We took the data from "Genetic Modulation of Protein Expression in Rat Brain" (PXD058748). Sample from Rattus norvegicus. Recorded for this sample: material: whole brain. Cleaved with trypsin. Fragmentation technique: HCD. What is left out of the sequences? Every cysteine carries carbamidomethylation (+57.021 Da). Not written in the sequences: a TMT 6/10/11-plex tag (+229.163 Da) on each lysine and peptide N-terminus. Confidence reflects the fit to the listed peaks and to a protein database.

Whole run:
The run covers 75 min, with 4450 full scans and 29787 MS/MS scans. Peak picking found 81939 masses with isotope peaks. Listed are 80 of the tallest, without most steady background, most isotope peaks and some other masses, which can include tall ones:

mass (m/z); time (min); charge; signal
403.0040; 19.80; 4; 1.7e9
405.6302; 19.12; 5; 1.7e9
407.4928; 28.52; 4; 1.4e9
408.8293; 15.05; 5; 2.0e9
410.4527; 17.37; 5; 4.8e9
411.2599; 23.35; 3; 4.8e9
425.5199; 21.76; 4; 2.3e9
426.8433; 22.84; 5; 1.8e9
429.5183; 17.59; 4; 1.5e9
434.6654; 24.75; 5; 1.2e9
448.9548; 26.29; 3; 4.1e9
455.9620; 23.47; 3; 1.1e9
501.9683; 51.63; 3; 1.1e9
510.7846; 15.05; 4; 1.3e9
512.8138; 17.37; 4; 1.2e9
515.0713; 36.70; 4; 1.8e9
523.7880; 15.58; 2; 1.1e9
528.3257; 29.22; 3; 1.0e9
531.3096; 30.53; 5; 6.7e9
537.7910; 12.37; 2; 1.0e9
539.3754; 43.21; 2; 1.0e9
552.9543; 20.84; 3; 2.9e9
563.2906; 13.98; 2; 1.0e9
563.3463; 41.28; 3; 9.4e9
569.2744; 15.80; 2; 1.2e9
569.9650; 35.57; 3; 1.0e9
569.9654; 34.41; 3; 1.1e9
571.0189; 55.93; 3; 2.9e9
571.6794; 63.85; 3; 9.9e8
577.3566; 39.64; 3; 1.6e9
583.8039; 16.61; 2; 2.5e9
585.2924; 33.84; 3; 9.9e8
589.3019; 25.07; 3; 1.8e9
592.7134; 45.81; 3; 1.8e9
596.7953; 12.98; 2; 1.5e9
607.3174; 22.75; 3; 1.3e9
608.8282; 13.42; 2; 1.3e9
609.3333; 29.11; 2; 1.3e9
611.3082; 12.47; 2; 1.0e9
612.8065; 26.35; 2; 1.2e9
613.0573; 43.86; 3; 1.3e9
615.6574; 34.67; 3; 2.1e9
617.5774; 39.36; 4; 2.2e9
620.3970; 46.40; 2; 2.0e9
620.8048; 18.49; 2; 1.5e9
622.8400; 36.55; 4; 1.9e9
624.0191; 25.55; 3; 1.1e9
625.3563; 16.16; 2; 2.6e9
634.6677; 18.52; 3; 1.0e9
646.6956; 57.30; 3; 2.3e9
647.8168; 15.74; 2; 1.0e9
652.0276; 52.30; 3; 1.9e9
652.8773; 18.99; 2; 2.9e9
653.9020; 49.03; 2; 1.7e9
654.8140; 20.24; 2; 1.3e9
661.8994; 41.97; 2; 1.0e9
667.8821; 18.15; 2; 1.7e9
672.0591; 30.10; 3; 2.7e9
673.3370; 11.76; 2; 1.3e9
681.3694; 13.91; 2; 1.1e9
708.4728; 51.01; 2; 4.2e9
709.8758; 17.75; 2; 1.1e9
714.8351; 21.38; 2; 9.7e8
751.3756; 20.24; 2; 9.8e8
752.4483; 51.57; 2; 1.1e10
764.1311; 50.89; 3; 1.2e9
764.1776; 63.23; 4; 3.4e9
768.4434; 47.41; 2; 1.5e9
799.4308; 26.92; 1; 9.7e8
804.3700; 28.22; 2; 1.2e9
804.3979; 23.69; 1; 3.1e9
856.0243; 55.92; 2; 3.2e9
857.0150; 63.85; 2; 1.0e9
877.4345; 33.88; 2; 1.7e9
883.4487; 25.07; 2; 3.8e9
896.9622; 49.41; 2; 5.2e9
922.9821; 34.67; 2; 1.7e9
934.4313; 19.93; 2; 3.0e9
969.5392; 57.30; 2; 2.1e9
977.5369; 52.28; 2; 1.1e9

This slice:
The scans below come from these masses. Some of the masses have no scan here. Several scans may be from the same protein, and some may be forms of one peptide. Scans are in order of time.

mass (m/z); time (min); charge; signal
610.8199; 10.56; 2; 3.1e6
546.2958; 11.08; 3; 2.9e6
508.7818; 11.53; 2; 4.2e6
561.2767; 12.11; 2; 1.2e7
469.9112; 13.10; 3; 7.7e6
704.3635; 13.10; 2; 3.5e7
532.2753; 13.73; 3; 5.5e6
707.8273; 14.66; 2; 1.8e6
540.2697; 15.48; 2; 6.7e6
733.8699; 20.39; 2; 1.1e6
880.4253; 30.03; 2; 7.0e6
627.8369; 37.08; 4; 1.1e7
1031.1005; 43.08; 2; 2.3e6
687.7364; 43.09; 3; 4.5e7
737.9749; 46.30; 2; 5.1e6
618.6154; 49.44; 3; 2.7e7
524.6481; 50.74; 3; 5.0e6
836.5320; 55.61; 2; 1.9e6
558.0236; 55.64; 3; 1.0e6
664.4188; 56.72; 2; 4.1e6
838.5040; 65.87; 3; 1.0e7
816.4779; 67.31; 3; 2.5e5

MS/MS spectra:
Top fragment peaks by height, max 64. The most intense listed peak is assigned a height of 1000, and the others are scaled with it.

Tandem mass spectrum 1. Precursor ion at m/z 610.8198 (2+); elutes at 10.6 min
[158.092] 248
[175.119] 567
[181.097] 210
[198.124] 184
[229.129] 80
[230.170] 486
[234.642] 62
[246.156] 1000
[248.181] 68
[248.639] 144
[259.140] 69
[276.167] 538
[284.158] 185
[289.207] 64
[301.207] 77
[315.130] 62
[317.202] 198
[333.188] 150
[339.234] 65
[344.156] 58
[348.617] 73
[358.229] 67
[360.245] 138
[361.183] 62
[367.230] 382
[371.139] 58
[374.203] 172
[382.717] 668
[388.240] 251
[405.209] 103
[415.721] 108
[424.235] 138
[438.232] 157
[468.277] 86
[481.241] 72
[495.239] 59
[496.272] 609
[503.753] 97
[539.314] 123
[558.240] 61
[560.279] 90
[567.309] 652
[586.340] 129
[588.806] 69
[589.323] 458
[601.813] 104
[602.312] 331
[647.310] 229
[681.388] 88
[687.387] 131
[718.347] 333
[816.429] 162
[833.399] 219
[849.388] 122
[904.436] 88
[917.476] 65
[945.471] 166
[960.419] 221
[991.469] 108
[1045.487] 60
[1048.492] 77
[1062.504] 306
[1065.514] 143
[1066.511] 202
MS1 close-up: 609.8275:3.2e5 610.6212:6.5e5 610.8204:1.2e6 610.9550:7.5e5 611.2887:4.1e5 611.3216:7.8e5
Top candidate: SAPTTEETR
Assignment confidence: 99%
Fragment annotation:
158.09	y1-NH3
175.12	y1
230.17	cleaved tag
259.14	y2-NH3
276.17	y2
289.21	a1
317.20	b1
360.25	a2
388.24	b2
405.21	y3
558.24	internal PTTEE
586.34	b4
601.81	parent-H2O^2
687.39	b5
816.43	b6
833.40	y7
904.44	y8
917.48	a7
945.47	b7

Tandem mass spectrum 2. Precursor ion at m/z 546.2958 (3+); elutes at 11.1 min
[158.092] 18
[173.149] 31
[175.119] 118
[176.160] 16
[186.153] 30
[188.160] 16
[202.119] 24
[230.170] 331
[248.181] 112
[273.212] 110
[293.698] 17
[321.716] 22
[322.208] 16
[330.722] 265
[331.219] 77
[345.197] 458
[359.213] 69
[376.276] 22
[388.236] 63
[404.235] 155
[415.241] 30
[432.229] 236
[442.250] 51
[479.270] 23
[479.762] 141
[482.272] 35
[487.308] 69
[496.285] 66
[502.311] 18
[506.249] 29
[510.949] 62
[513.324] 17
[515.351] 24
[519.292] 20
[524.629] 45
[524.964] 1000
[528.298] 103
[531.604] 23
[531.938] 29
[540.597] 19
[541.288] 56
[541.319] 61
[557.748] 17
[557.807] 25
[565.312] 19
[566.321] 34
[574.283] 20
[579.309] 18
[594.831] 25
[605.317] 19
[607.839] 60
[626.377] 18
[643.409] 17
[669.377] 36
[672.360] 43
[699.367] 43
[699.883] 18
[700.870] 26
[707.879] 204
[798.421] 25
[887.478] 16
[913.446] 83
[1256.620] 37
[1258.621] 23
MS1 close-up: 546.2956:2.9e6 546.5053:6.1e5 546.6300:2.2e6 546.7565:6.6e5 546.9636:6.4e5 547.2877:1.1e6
Top candidate: EM[Oxidation]VQEDQKR
Assignment confidence: 99%
Fragment annotation:
158.09	y1-NH3
175.12	y1
230.17	cleaved tag
322.21	y3-NH3^2
330.72	y3^2
331.22	a1
359.21	b1
388.24	y4^2
442.25	b2-CH4SO
506.25	b2
515.35	y2-NH3
524.96	parent-CH4SO^3
541.32	b3-CH4SO
557.81	y7-NH3^2
566.32	y7^2
605.32	b3
643.41	y3-NH3
669.38	b4-CH4SO
798.42	b5-CH4SO
887.48	y5-NH3
913.45	b6-CH4SO

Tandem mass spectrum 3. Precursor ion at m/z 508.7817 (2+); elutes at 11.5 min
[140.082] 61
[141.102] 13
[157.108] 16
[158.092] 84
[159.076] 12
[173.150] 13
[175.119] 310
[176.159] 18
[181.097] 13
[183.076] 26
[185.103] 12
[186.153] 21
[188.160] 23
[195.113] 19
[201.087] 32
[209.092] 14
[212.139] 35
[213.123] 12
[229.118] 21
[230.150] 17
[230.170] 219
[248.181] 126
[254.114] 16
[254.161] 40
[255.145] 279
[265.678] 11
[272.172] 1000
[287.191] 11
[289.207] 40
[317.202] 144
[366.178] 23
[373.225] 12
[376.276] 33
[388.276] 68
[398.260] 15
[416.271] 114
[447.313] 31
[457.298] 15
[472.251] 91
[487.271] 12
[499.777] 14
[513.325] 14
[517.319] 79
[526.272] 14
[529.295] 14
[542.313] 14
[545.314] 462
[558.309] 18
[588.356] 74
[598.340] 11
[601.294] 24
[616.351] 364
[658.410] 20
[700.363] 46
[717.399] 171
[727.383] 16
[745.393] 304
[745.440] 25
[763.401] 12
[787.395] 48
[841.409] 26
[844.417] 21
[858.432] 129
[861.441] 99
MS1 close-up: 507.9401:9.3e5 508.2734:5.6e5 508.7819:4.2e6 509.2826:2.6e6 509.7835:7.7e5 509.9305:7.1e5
Top candidate: SVEAEPR
Assignment confidence: 99%
Fragment annotation:
157.11	y1-H2O
158.09	y1-NH3
175.12	y1
183.08	internal EA-H2O
201.09	internal EA
229.12	internal VE
230.17	cleaved tag
254.16	y2-H2O
255.15	y2-NH3
272.17	y2
289.21	a1
317.20	b1
388.28	a2
398.26	b2-H2O
416.27	b2
472.25	y4
499.78	parent-H2O^2
517.32	a3
545.31	b3
588.36	a4
598.34	b4-H2O
601.29	y5
616.35	b4
700.36	y6
717.40	a5
727.38	b5-H2O
745.39	b5

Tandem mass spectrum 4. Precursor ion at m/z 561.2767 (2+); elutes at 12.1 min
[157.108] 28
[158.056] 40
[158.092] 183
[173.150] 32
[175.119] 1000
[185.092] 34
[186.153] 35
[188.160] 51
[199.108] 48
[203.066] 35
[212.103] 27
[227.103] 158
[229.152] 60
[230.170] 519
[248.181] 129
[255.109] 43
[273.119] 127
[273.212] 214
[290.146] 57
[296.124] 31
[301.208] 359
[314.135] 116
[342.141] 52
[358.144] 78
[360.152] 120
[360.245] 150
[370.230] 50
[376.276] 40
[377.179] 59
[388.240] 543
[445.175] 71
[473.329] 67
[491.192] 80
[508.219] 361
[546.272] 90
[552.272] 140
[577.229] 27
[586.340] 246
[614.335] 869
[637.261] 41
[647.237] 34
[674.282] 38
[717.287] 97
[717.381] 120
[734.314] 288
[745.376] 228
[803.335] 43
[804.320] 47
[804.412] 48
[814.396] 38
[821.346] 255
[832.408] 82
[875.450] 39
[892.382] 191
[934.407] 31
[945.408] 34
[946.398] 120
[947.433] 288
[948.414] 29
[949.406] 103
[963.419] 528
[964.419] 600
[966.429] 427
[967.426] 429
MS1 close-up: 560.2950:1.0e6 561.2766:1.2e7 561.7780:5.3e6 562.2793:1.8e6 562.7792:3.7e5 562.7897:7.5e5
Top candidate: ASPEMSDR
Assignment confidence: 99%
Fragment annotation:
157.11	y1-H2O
158.09	y1-NH3
175.12	y1
185.09	internal SP
199.11	internal PE-CO
203.07	internal SD
227.10	internal PE
230.17	cleaved tag
273.12	y2-NH3
273.21	a1
290.15	y2
296.12	internal SPE-H2O
301.21	b1
314.14	internal SPE
358.14	internal PEM
360.15	y3-NH3
360.25	a2
370.23	b2-H2O
377.18	y3
388.24	b2
445.18	internal SPEM
491.19	y4-NH3
508.22	y4
552.27	parent-H2O^2
586.34	a4
614.34	b4
637.26	y5
717.29	y6-NH3
717.38	a5
734.31	y6
745.38	b5
803.34	y7-H2O
804.32	y7-NH3
804.41	a6
814.40	b6-H2O
821.35	y7
832.41	b6
947.43	b7

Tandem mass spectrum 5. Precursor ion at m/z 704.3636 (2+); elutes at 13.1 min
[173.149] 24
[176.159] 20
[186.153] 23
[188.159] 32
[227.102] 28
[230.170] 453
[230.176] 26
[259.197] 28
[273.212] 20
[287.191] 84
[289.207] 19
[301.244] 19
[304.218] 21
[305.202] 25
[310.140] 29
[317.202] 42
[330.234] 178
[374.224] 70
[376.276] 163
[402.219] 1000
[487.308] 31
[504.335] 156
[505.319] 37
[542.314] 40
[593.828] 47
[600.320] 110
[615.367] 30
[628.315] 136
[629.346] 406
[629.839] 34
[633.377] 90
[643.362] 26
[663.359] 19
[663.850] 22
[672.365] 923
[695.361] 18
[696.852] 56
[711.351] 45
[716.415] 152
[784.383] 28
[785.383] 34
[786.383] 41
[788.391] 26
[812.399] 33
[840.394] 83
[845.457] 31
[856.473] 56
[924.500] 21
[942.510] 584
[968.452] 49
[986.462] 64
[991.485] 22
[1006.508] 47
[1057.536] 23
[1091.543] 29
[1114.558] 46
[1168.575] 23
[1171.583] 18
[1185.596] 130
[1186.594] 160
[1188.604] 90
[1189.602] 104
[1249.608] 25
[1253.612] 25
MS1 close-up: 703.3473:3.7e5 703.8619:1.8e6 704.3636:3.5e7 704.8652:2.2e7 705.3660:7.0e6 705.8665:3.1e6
Top candidate: GDPEM[Oxidation]EQK
Assignment confidence: 99%
Fragment annotation:
230.17	cleaved tag
259.20	a1
287.19	b1
374.22	a2
376.28	y1
402.22	b2
487.31	y2-NH3
504.34	y2
600.32	a4
615.37	y3-H2O
628.32	b4
633.38	y3
672.37	parent-CH4SO^2
695.36	parent-H2O^2
711.35	b5-CH4SO
716.42	y4-CH4SO
840.39	b6-CH4SO
845.46	y5-CH4SO
942.51	y6-CH4SO
968.45	b7-CH4SO
1006.51	y6
1057.54	y7-CH4SO

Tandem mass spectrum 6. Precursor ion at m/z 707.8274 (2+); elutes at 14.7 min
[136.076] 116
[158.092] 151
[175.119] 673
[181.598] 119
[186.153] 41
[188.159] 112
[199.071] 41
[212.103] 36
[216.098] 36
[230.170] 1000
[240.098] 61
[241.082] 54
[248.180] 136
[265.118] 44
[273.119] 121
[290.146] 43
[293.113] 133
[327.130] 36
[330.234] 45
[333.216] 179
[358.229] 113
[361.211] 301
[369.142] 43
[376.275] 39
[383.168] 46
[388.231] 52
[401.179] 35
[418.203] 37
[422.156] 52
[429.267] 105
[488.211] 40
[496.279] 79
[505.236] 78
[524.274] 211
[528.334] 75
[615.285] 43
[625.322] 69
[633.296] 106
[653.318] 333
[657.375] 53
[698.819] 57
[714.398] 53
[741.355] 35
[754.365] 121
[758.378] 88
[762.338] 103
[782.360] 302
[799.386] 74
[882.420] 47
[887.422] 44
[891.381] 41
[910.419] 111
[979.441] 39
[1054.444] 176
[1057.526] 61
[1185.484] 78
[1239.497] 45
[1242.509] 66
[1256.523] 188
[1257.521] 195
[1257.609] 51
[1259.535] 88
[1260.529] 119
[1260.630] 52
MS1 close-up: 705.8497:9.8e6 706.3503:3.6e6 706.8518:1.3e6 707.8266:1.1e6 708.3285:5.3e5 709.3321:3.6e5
Top candidate: MYEEQSQDR
Assignment confidence: 99%
Fragment annotation:
136.08	imm. Y
158.09	y1-NH3
175.12	y1
216.10	internal QS
230.17	cleaved tag
265.12	internal YE-CO
273.12	y2-NH3
290.15	y2
293.11	internal YE
333.22	a1
361.21	b1
401.18	y3-NH3
418.20	y3
422.16	internal YEE
488.21	y4-NH3
496.28	a2
505.24	y4
524.27	b2
615.29	y5-H2O
625.32	a3
633.30	y5
653.32	b3
698.82	parent-H2O^2
754.37	a4
762.34	y6
782.36	b4
882.42	a5
891.38	y7
910.42	b5
979.44	b6-H2O
1054.44	y8

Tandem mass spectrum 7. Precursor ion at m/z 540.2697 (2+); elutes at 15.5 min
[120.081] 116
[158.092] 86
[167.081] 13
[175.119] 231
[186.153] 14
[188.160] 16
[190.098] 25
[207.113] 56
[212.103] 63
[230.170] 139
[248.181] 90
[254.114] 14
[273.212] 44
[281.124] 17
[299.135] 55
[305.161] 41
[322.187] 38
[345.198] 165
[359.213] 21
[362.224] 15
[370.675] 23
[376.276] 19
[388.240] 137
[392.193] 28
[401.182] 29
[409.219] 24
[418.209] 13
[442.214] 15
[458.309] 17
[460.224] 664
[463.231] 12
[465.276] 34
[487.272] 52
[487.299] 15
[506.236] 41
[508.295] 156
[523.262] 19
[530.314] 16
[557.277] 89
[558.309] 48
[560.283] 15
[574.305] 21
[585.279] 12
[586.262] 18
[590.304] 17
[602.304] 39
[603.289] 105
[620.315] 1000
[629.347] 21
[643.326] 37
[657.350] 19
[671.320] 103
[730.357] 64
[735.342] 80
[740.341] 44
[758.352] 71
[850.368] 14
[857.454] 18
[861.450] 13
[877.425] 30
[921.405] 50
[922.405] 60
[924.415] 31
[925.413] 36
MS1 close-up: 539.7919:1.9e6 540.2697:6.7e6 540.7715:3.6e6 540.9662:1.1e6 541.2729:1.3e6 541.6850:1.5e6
Top candidate: DDPNSFR
Assignment confidence: 99%
Fragment annotation:
120.08	imm. F
158.09	y1-NH3
175.12	y1
212.10	internal PN
230.17	cleaved tag
281.12	internal PNS-H2O
299.14	internal PNS
305.16	y2-NH3
322.19	y2
345.20	b1
392.19	y3-NH3
409.22	y3
442.21	b2-H2O
460.22	b2
506.24	y4-NH3
523.26	y4
557.28	b3
602.30	y5-H2O
603.29	y5-NH3
620.32	y5
643.33	a4
671.32	b4
730.36	a5
735.34	y6
740.34	b5-H2O
758.35	b5

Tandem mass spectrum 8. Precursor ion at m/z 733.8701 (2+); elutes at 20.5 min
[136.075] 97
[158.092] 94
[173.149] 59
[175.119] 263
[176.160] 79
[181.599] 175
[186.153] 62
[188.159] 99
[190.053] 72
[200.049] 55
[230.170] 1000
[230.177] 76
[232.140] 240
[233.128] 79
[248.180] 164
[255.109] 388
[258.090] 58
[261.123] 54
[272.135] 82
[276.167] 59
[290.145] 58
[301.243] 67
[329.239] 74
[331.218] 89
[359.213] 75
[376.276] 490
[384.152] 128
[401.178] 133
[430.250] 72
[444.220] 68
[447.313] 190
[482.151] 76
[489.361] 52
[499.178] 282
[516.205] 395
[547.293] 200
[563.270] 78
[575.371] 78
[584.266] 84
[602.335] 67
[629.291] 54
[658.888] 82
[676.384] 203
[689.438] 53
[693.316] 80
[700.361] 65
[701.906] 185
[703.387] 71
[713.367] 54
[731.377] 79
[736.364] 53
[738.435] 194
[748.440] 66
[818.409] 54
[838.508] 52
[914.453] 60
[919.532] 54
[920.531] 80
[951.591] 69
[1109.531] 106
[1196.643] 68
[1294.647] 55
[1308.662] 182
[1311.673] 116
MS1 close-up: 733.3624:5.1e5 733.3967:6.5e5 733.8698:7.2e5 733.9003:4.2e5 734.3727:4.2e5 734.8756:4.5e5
Top candidate: VEGSESPYVDR
Assignment confidence: 90%
Fragment annotation:
136.08	imm. Y
158.09	y1-NH3
175.12	y1
230.17	cleaved tag
272.14	y2-H2O
290.15	y2
301.24	a1
329.24	b1
602.34	b4
703.39	a5
713.37	b5-H2O
731.38	b5
736.36	y6
818.41	b6

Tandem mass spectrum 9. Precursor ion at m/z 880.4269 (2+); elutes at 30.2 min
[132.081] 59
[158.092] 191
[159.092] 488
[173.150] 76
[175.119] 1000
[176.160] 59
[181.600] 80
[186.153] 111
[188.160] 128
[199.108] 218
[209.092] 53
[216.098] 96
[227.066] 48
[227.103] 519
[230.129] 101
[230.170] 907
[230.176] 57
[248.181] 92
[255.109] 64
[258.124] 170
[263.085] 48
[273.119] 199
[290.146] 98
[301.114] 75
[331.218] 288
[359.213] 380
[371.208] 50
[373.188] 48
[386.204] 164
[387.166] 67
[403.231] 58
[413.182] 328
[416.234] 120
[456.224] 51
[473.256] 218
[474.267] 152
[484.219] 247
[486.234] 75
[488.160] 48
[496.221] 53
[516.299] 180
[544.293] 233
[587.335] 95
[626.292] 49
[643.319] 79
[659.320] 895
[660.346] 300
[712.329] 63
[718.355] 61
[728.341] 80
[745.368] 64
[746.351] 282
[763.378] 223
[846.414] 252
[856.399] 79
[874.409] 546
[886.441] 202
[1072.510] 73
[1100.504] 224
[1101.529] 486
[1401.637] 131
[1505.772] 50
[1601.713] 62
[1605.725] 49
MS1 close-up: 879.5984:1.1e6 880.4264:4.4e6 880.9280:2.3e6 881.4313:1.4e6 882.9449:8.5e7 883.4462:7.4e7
Top candidate: EGGADSQPEWALDR
Assignment confidence: 99%
Fragment annotation:
158.09	y1-NH3
159.09	imm. W
175.12	y1
199.11	internal PE-CO
209.09	internal PE-H2O
216.10	internal SQ
227.10	internal PE
230.13	internal WA-CO
230.17	cleaved tag
258.12	internal WA
273.12	y2-NH3
290.15	y2
301.11	internal GGAD
331.22	a1
359.21	b1
371.21	internal WAL
386.20	y3-NH3
387.17	internal EWA
403.23	y3
413.18	internal PEW
416.23	b2
473.26	b3
474.27	y4
484.22	internal PEWA
486.23	internal WALD
516.30	a4
544.29	b4
643.32	y5-NH3
659.32	b5
660.35	y5
712.33	internal PEWALD
718.36	a6
728.34	b6-H2O
746.35	b6
846.41	a7
856.40	b7-H2O
874.41	b7
886.44	y7
1072.51	a9
1100.50	b9
1101.53	y9
1401.64	y13

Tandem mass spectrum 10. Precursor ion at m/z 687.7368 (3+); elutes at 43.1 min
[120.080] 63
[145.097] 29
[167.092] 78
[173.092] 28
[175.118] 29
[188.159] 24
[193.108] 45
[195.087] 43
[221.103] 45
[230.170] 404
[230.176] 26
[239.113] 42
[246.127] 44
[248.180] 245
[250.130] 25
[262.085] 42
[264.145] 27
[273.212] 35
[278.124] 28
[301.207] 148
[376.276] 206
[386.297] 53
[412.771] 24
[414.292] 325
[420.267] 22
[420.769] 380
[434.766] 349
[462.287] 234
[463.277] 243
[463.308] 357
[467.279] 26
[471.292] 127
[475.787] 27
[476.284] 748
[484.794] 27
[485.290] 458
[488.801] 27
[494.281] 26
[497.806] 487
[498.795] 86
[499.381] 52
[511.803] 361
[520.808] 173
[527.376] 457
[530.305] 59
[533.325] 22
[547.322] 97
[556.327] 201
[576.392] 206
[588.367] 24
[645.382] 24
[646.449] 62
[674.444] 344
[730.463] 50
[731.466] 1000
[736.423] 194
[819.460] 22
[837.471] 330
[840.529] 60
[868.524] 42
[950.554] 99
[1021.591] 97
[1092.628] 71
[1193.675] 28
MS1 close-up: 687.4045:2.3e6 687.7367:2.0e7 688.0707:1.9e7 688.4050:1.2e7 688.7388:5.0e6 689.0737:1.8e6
Top candidate: ALLFGHTAAITCLSK
Assignment confidence: 99%
Fragment annotation:
120.08	imm. F
145.10	internal TA-CO
167.09	internal GH-CO
173.09	internal TA
195.09	internal GH
221.10	internal HT-H2O
230.17	cleaved tag
239.11	internal HT
262.09	internal TC
273.21	a1
301.21	b1
376.28	y1
386.30	a2
414.29	b2
434.77	b6^2
463.31	y2
476.28	b7-H2O^2
485.29	b7^2
499.38	a3
511.80	b8-H2O^2
520.81	b8^2
527.38	b3
547.32	b9-H2O^2
556.33	b9^2
576.39	y3
646.45	a4
674.44	b4
731.47	b5
736.42	y4
819.46	y5-H2O
837.47	y5
840.53	a6
868.52	b6
950.55	y6
1021.59	y7
1092.63	y8
1193.68	y9

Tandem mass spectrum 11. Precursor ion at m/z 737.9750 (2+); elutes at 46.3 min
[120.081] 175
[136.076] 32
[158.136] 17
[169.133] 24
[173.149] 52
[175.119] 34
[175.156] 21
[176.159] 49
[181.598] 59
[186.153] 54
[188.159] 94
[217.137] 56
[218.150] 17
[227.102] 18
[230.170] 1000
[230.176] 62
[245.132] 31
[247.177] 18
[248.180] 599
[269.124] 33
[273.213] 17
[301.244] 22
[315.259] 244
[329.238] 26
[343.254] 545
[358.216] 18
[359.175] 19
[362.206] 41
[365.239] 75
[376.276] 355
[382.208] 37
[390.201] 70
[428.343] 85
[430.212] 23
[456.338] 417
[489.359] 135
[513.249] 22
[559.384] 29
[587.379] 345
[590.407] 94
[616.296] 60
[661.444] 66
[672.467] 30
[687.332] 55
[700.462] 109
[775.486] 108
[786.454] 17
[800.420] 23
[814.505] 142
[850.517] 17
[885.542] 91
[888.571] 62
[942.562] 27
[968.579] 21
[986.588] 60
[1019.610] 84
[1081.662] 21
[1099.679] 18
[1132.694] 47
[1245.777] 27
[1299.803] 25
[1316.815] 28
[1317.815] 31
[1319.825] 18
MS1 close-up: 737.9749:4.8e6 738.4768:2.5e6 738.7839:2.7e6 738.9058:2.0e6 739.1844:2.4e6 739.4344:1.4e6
Top candidate: LIMINATIK
Assignment confidence: 99%
Fragment annotation:
217.14	internal IM-CO
230.17	cleaved tag
245.13	internal IM
315.26	a1
343.25	b1
358.22	internal IMI
359.18	internal MIN
376.28	y1
428.34	a2
430.21	internal MINA
456.34	b2
489.36	y2
559.38	a3
587.38	b3
590.41	y3
661.44	y4
672.47	a4
700.46	b4
775.49	y5
814.51	b5
885.54	b6
888.57	y6
968.58	b7-H2O
986.59	b7
1019.61	y7
1081.66	b8-H2O
1099.68	b8
1132.69	y8

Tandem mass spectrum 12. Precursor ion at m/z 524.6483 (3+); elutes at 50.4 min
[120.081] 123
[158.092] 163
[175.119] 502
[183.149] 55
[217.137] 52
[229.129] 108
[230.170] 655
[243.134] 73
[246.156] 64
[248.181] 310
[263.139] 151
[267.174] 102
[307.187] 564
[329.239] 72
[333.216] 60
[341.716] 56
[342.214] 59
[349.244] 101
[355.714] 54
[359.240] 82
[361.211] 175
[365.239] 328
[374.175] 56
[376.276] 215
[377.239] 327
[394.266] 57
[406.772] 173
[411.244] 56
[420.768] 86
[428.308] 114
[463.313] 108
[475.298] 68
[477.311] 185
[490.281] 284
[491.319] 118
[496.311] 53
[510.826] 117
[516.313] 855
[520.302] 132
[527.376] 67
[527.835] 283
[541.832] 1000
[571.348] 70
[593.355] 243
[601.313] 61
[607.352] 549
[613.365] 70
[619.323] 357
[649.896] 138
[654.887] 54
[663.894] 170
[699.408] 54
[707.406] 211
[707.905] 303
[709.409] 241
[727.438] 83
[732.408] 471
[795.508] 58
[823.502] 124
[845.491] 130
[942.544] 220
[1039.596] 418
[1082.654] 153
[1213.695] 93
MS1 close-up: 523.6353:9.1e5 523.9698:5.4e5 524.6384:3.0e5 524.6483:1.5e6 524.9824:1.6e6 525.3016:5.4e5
Top candidate: FRPPLLEMLAR
Assignment confidence: 99%
Fragment annotation:
120.08	imm. F
158.09	y1-NH3
175.12	y1
229.13	y2-NH3
230.17	cleaved tag
243.13	internal LE
246.16	y2
267.17	b2^2
307.19	b3-NH3^2
342.21	y3-NH3
349.24	a1
355.71	b4-NH3^2
359.24	y3
374.18	internal LEM
377.24	b1
420.77	b5^2
477.31	b6^2
490.28	y4
516.31	b2-NH3
520.30	y9^2
541.83	b7^2
601.31	y5-H2O
607.35	b8^2
613.37	b3-NH3
619.32	y5
654.89	b9-H2O^2
663.89	b9^2
699.41	b10^2
732.41	y6
823.50	b5-NH3
845.49	y7
942.54	y8
1039.60	y9
1082.65	b7
1213.70	b8

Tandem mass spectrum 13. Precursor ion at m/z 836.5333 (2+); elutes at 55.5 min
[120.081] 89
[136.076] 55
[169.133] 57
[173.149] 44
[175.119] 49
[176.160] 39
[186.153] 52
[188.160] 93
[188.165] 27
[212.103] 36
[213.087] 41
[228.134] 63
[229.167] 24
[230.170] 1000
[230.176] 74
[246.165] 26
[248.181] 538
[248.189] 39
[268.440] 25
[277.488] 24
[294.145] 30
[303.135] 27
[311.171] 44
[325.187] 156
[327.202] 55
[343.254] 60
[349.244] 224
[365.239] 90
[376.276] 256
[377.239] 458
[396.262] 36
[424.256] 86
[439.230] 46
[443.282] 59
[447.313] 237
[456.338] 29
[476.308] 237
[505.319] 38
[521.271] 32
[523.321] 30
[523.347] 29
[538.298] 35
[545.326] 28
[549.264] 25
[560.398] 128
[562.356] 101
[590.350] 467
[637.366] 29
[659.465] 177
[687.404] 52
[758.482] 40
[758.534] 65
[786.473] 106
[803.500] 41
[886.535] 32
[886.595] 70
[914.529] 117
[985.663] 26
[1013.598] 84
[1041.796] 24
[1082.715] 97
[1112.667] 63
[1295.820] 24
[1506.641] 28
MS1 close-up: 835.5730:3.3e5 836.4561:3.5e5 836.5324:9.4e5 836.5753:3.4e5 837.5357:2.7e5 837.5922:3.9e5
Top candidate: FVNPVQVVLAK
Assignment confidence: 99%
Fragment annotation:
120.08	imm. F
212.10	internal NP
228.13	internal VQ
230.17	cleaved tag
311.17	internal VNP
325.19	internal PVQ
327.20	internal VQV
349.24	a1
376.28	y1
377.24	b1
424.26	internal PVQV
439.23	internal NPVQ
447.31	y2
476.31	b2
523.32	internal PVQVV
560.40	y3
562.36	a3
590.35	b3
659.47	y4
687.40	b4
758.48	a5
758.53	y5
786.47	b5
886.54	a6
886.60	y6
914.53	b6
985.66	y7
1013.60	b7
1082.72	y8
1112.67	b8
1295.82	y10

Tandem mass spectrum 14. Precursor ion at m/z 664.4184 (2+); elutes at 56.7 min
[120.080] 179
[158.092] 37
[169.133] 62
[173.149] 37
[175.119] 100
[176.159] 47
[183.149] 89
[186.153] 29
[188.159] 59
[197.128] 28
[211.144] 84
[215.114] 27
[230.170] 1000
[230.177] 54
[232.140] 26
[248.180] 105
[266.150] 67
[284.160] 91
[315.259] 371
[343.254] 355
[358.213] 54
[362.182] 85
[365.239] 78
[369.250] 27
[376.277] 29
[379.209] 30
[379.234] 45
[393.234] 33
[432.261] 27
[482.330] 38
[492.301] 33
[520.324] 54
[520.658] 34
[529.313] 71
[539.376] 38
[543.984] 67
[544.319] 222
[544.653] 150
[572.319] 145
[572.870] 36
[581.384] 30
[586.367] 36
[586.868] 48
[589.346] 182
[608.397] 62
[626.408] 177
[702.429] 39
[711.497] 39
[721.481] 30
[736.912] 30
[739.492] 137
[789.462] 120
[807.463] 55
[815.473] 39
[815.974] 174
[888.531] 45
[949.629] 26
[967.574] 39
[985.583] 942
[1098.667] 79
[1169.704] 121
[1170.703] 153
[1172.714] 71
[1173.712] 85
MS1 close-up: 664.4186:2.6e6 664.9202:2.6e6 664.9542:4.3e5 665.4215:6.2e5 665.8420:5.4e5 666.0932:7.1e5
Top candidate: LPVSIPLFGR
Assignment confidence: 99%
Fragment annotation:
120.08	imm. F
158.09	y1-NH3
169.13	internal PV-CO
175.12	y1
183.15	internal IP-CO
197.13	internal PV
211.14	internal IP
215.11	y2-NH3
230.17	cleaved tag
232.14	y2
266.15	internal PVS-H2O
284.16	internal PVS
315.26	a1
343.25	b1
358.21	internal PLF
362.18	y3-NH3
379.21	y3
539.38	b3
572.32	y5-NH3
589.35	y5
608.40	b4-H2O
626.41	b4
702.43	y6
711.50	a5
721.48	b5-H2O
739.49	b5
789.46	y7
888.53	y8
949.63	b7
967.57	y9-H2O
985.58	y9

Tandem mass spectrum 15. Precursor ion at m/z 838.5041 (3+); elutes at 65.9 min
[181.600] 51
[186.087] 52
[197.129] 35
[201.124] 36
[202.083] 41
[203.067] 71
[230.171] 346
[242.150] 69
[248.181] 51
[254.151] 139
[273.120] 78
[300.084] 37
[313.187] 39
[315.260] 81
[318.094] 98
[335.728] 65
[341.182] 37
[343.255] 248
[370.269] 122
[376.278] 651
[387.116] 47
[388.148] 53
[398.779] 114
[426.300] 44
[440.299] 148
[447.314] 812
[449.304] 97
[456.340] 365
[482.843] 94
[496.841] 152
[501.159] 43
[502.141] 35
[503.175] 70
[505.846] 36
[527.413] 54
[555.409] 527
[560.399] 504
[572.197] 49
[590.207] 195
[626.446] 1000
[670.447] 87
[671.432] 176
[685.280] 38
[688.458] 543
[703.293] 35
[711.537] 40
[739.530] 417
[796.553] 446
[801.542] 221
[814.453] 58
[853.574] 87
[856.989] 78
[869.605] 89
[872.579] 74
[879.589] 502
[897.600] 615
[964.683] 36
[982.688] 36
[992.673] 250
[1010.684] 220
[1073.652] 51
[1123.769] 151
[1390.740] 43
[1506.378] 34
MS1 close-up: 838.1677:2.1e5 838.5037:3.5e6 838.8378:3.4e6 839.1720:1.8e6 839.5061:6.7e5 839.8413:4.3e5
Top candidate: LLVALGTLISDDSNAIQLAK
Assignment confidence: 99%
Fragment annotation:
186.09	internal NA
201.12	internal IS
202.08	internal SN
203.07	internal SD
230.17	cleaved tag
242.15	internal IQ
273.12	internal SNA
300.08	internal SDD-H2O
313.19	internal AIQ
315.26	a1
318.09	internal SDD
343.26	b1
376.28	y1
388.15	internal DSNA
447.31	y2
456.34	b2
527.41	a3
555.41	b3
560.40	y3
626.45	b4
670.45	y4-H2O
671.43	y4-NH3
688.46	y4
711.54	a5
739.53	b5
796.55	b6
801.54	y5
869.61	a7
872.58	y6
879.59	b7-H2O
897.60	b7
982.69	a8
992.67	b8-H2O
1010.68	b8
1073.65	y8
1123.77	b9
1390.74	y11

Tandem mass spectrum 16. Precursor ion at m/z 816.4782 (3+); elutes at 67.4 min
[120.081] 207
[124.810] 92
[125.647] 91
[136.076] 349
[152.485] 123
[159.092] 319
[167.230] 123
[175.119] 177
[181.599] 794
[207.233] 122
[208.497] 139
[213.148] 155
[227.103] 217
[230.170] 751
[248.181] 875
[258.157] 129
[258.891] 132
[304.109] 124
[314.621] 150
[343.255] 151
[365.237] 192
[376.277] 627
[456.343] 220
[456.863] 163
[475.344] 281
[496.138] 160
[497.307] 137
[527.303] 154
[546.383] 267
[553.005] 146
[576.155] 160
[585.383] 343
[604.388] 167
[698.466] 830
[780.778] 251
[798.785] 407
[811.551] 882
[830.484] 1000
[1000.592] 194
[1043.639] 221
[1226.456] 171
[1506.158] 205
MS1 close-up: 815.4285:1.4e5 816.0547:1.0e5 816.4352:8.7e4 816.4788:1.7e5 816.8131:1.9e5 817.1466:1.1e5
Top candidate: ILELLYSWTVGLPEEVK
Assignment confidence: 99%
Fragment annotation:
136.08	imm. Y
159.09	imm. W
227.10	internal PE
230.17	cleaved tag
343.26	b1
376.28	y1
456.34	b2
475.34	y2
585.38	b3
604.39	y3
698.47	b4
811.55	b5
830.48	y5
1000.59	y7
1043.64	b7-H2O

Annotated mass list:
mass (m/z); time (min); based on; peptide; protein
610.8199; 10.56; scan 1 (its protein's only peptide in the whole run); SAPTTEETR; Serpinf2 (rests on one peptide)
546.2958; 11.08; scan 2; EM[Oxidation]VQEDQKR; Gga1
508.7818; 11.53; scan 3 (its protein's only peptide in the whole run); SVEAEPR; Osbpl2 (rests on one peptide)
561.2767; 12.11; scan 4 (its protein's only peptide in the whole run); ASPEMSDR; Erc1 (rests on one peptide)
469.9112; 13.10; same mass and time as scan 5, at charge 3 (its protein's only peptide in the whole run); GDPEM[Oxidation]EQK; Pfas (rests on one peptide)
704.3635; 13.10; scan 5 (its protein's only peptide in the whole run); GDPEM[Oxidation]EQK; Pfas (rests on one peptide)
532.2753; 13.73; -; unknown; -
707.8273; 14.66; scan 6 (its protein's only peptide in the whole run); MYEEQSQDR; Cblb (rests on one peptide)
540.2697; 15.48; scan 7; DDPNSFR; Sec23a
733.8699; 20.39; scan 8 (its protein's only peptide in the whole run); VEGSESPYVDR; Ess2 (rests on one peptide)
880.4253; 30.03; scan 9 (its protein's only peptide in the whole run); EGGADSQPEWALDR; P4htm (rests on one peptide)
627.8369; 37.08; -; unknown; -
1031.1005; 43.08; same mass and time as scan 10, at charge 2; ALLFGHTAAITCLSK; Wdr7
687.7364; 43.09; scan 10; ALLFGHTAAITCLSK; Wdr7
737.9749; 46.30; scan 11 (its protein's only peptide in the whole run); LIMINATIK; Fbxo7 (rests on one peptide)
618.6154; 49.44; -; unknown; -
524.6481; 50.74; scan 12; FRPPLLEMLAR; Wdr7
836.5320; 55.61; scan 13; FVNPVQVVLAK; Vps13d
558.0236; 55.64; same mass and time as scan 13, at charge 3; FVNPVQVVLAK; Vps13d
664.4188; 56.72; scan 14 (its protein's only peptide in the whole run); LPVSIPLFGR; Prr7 (rests on one peptide)
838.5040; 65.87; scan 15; LLVALGTLISDDSNAIQLAK; Plaa
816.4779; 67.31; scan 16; ILELLYSWTVGLPEEVK; Gga1

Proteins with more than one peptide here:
- Scans 2 and 16: 2 peptides of Golgi associated, gamma adaptin ear containing, ARF binding protein 1 (Gga1, A0A8I6GLY6). These scans cover residues 115-131 and 199-207 of its 635 residues.
- Scans 10 and 12: 2 peptides of WD repeat-containing protein 7 (Wdr7, Q9ERH3). These scans cover residues 58-72 and 1002-1012 of its 1488 residues.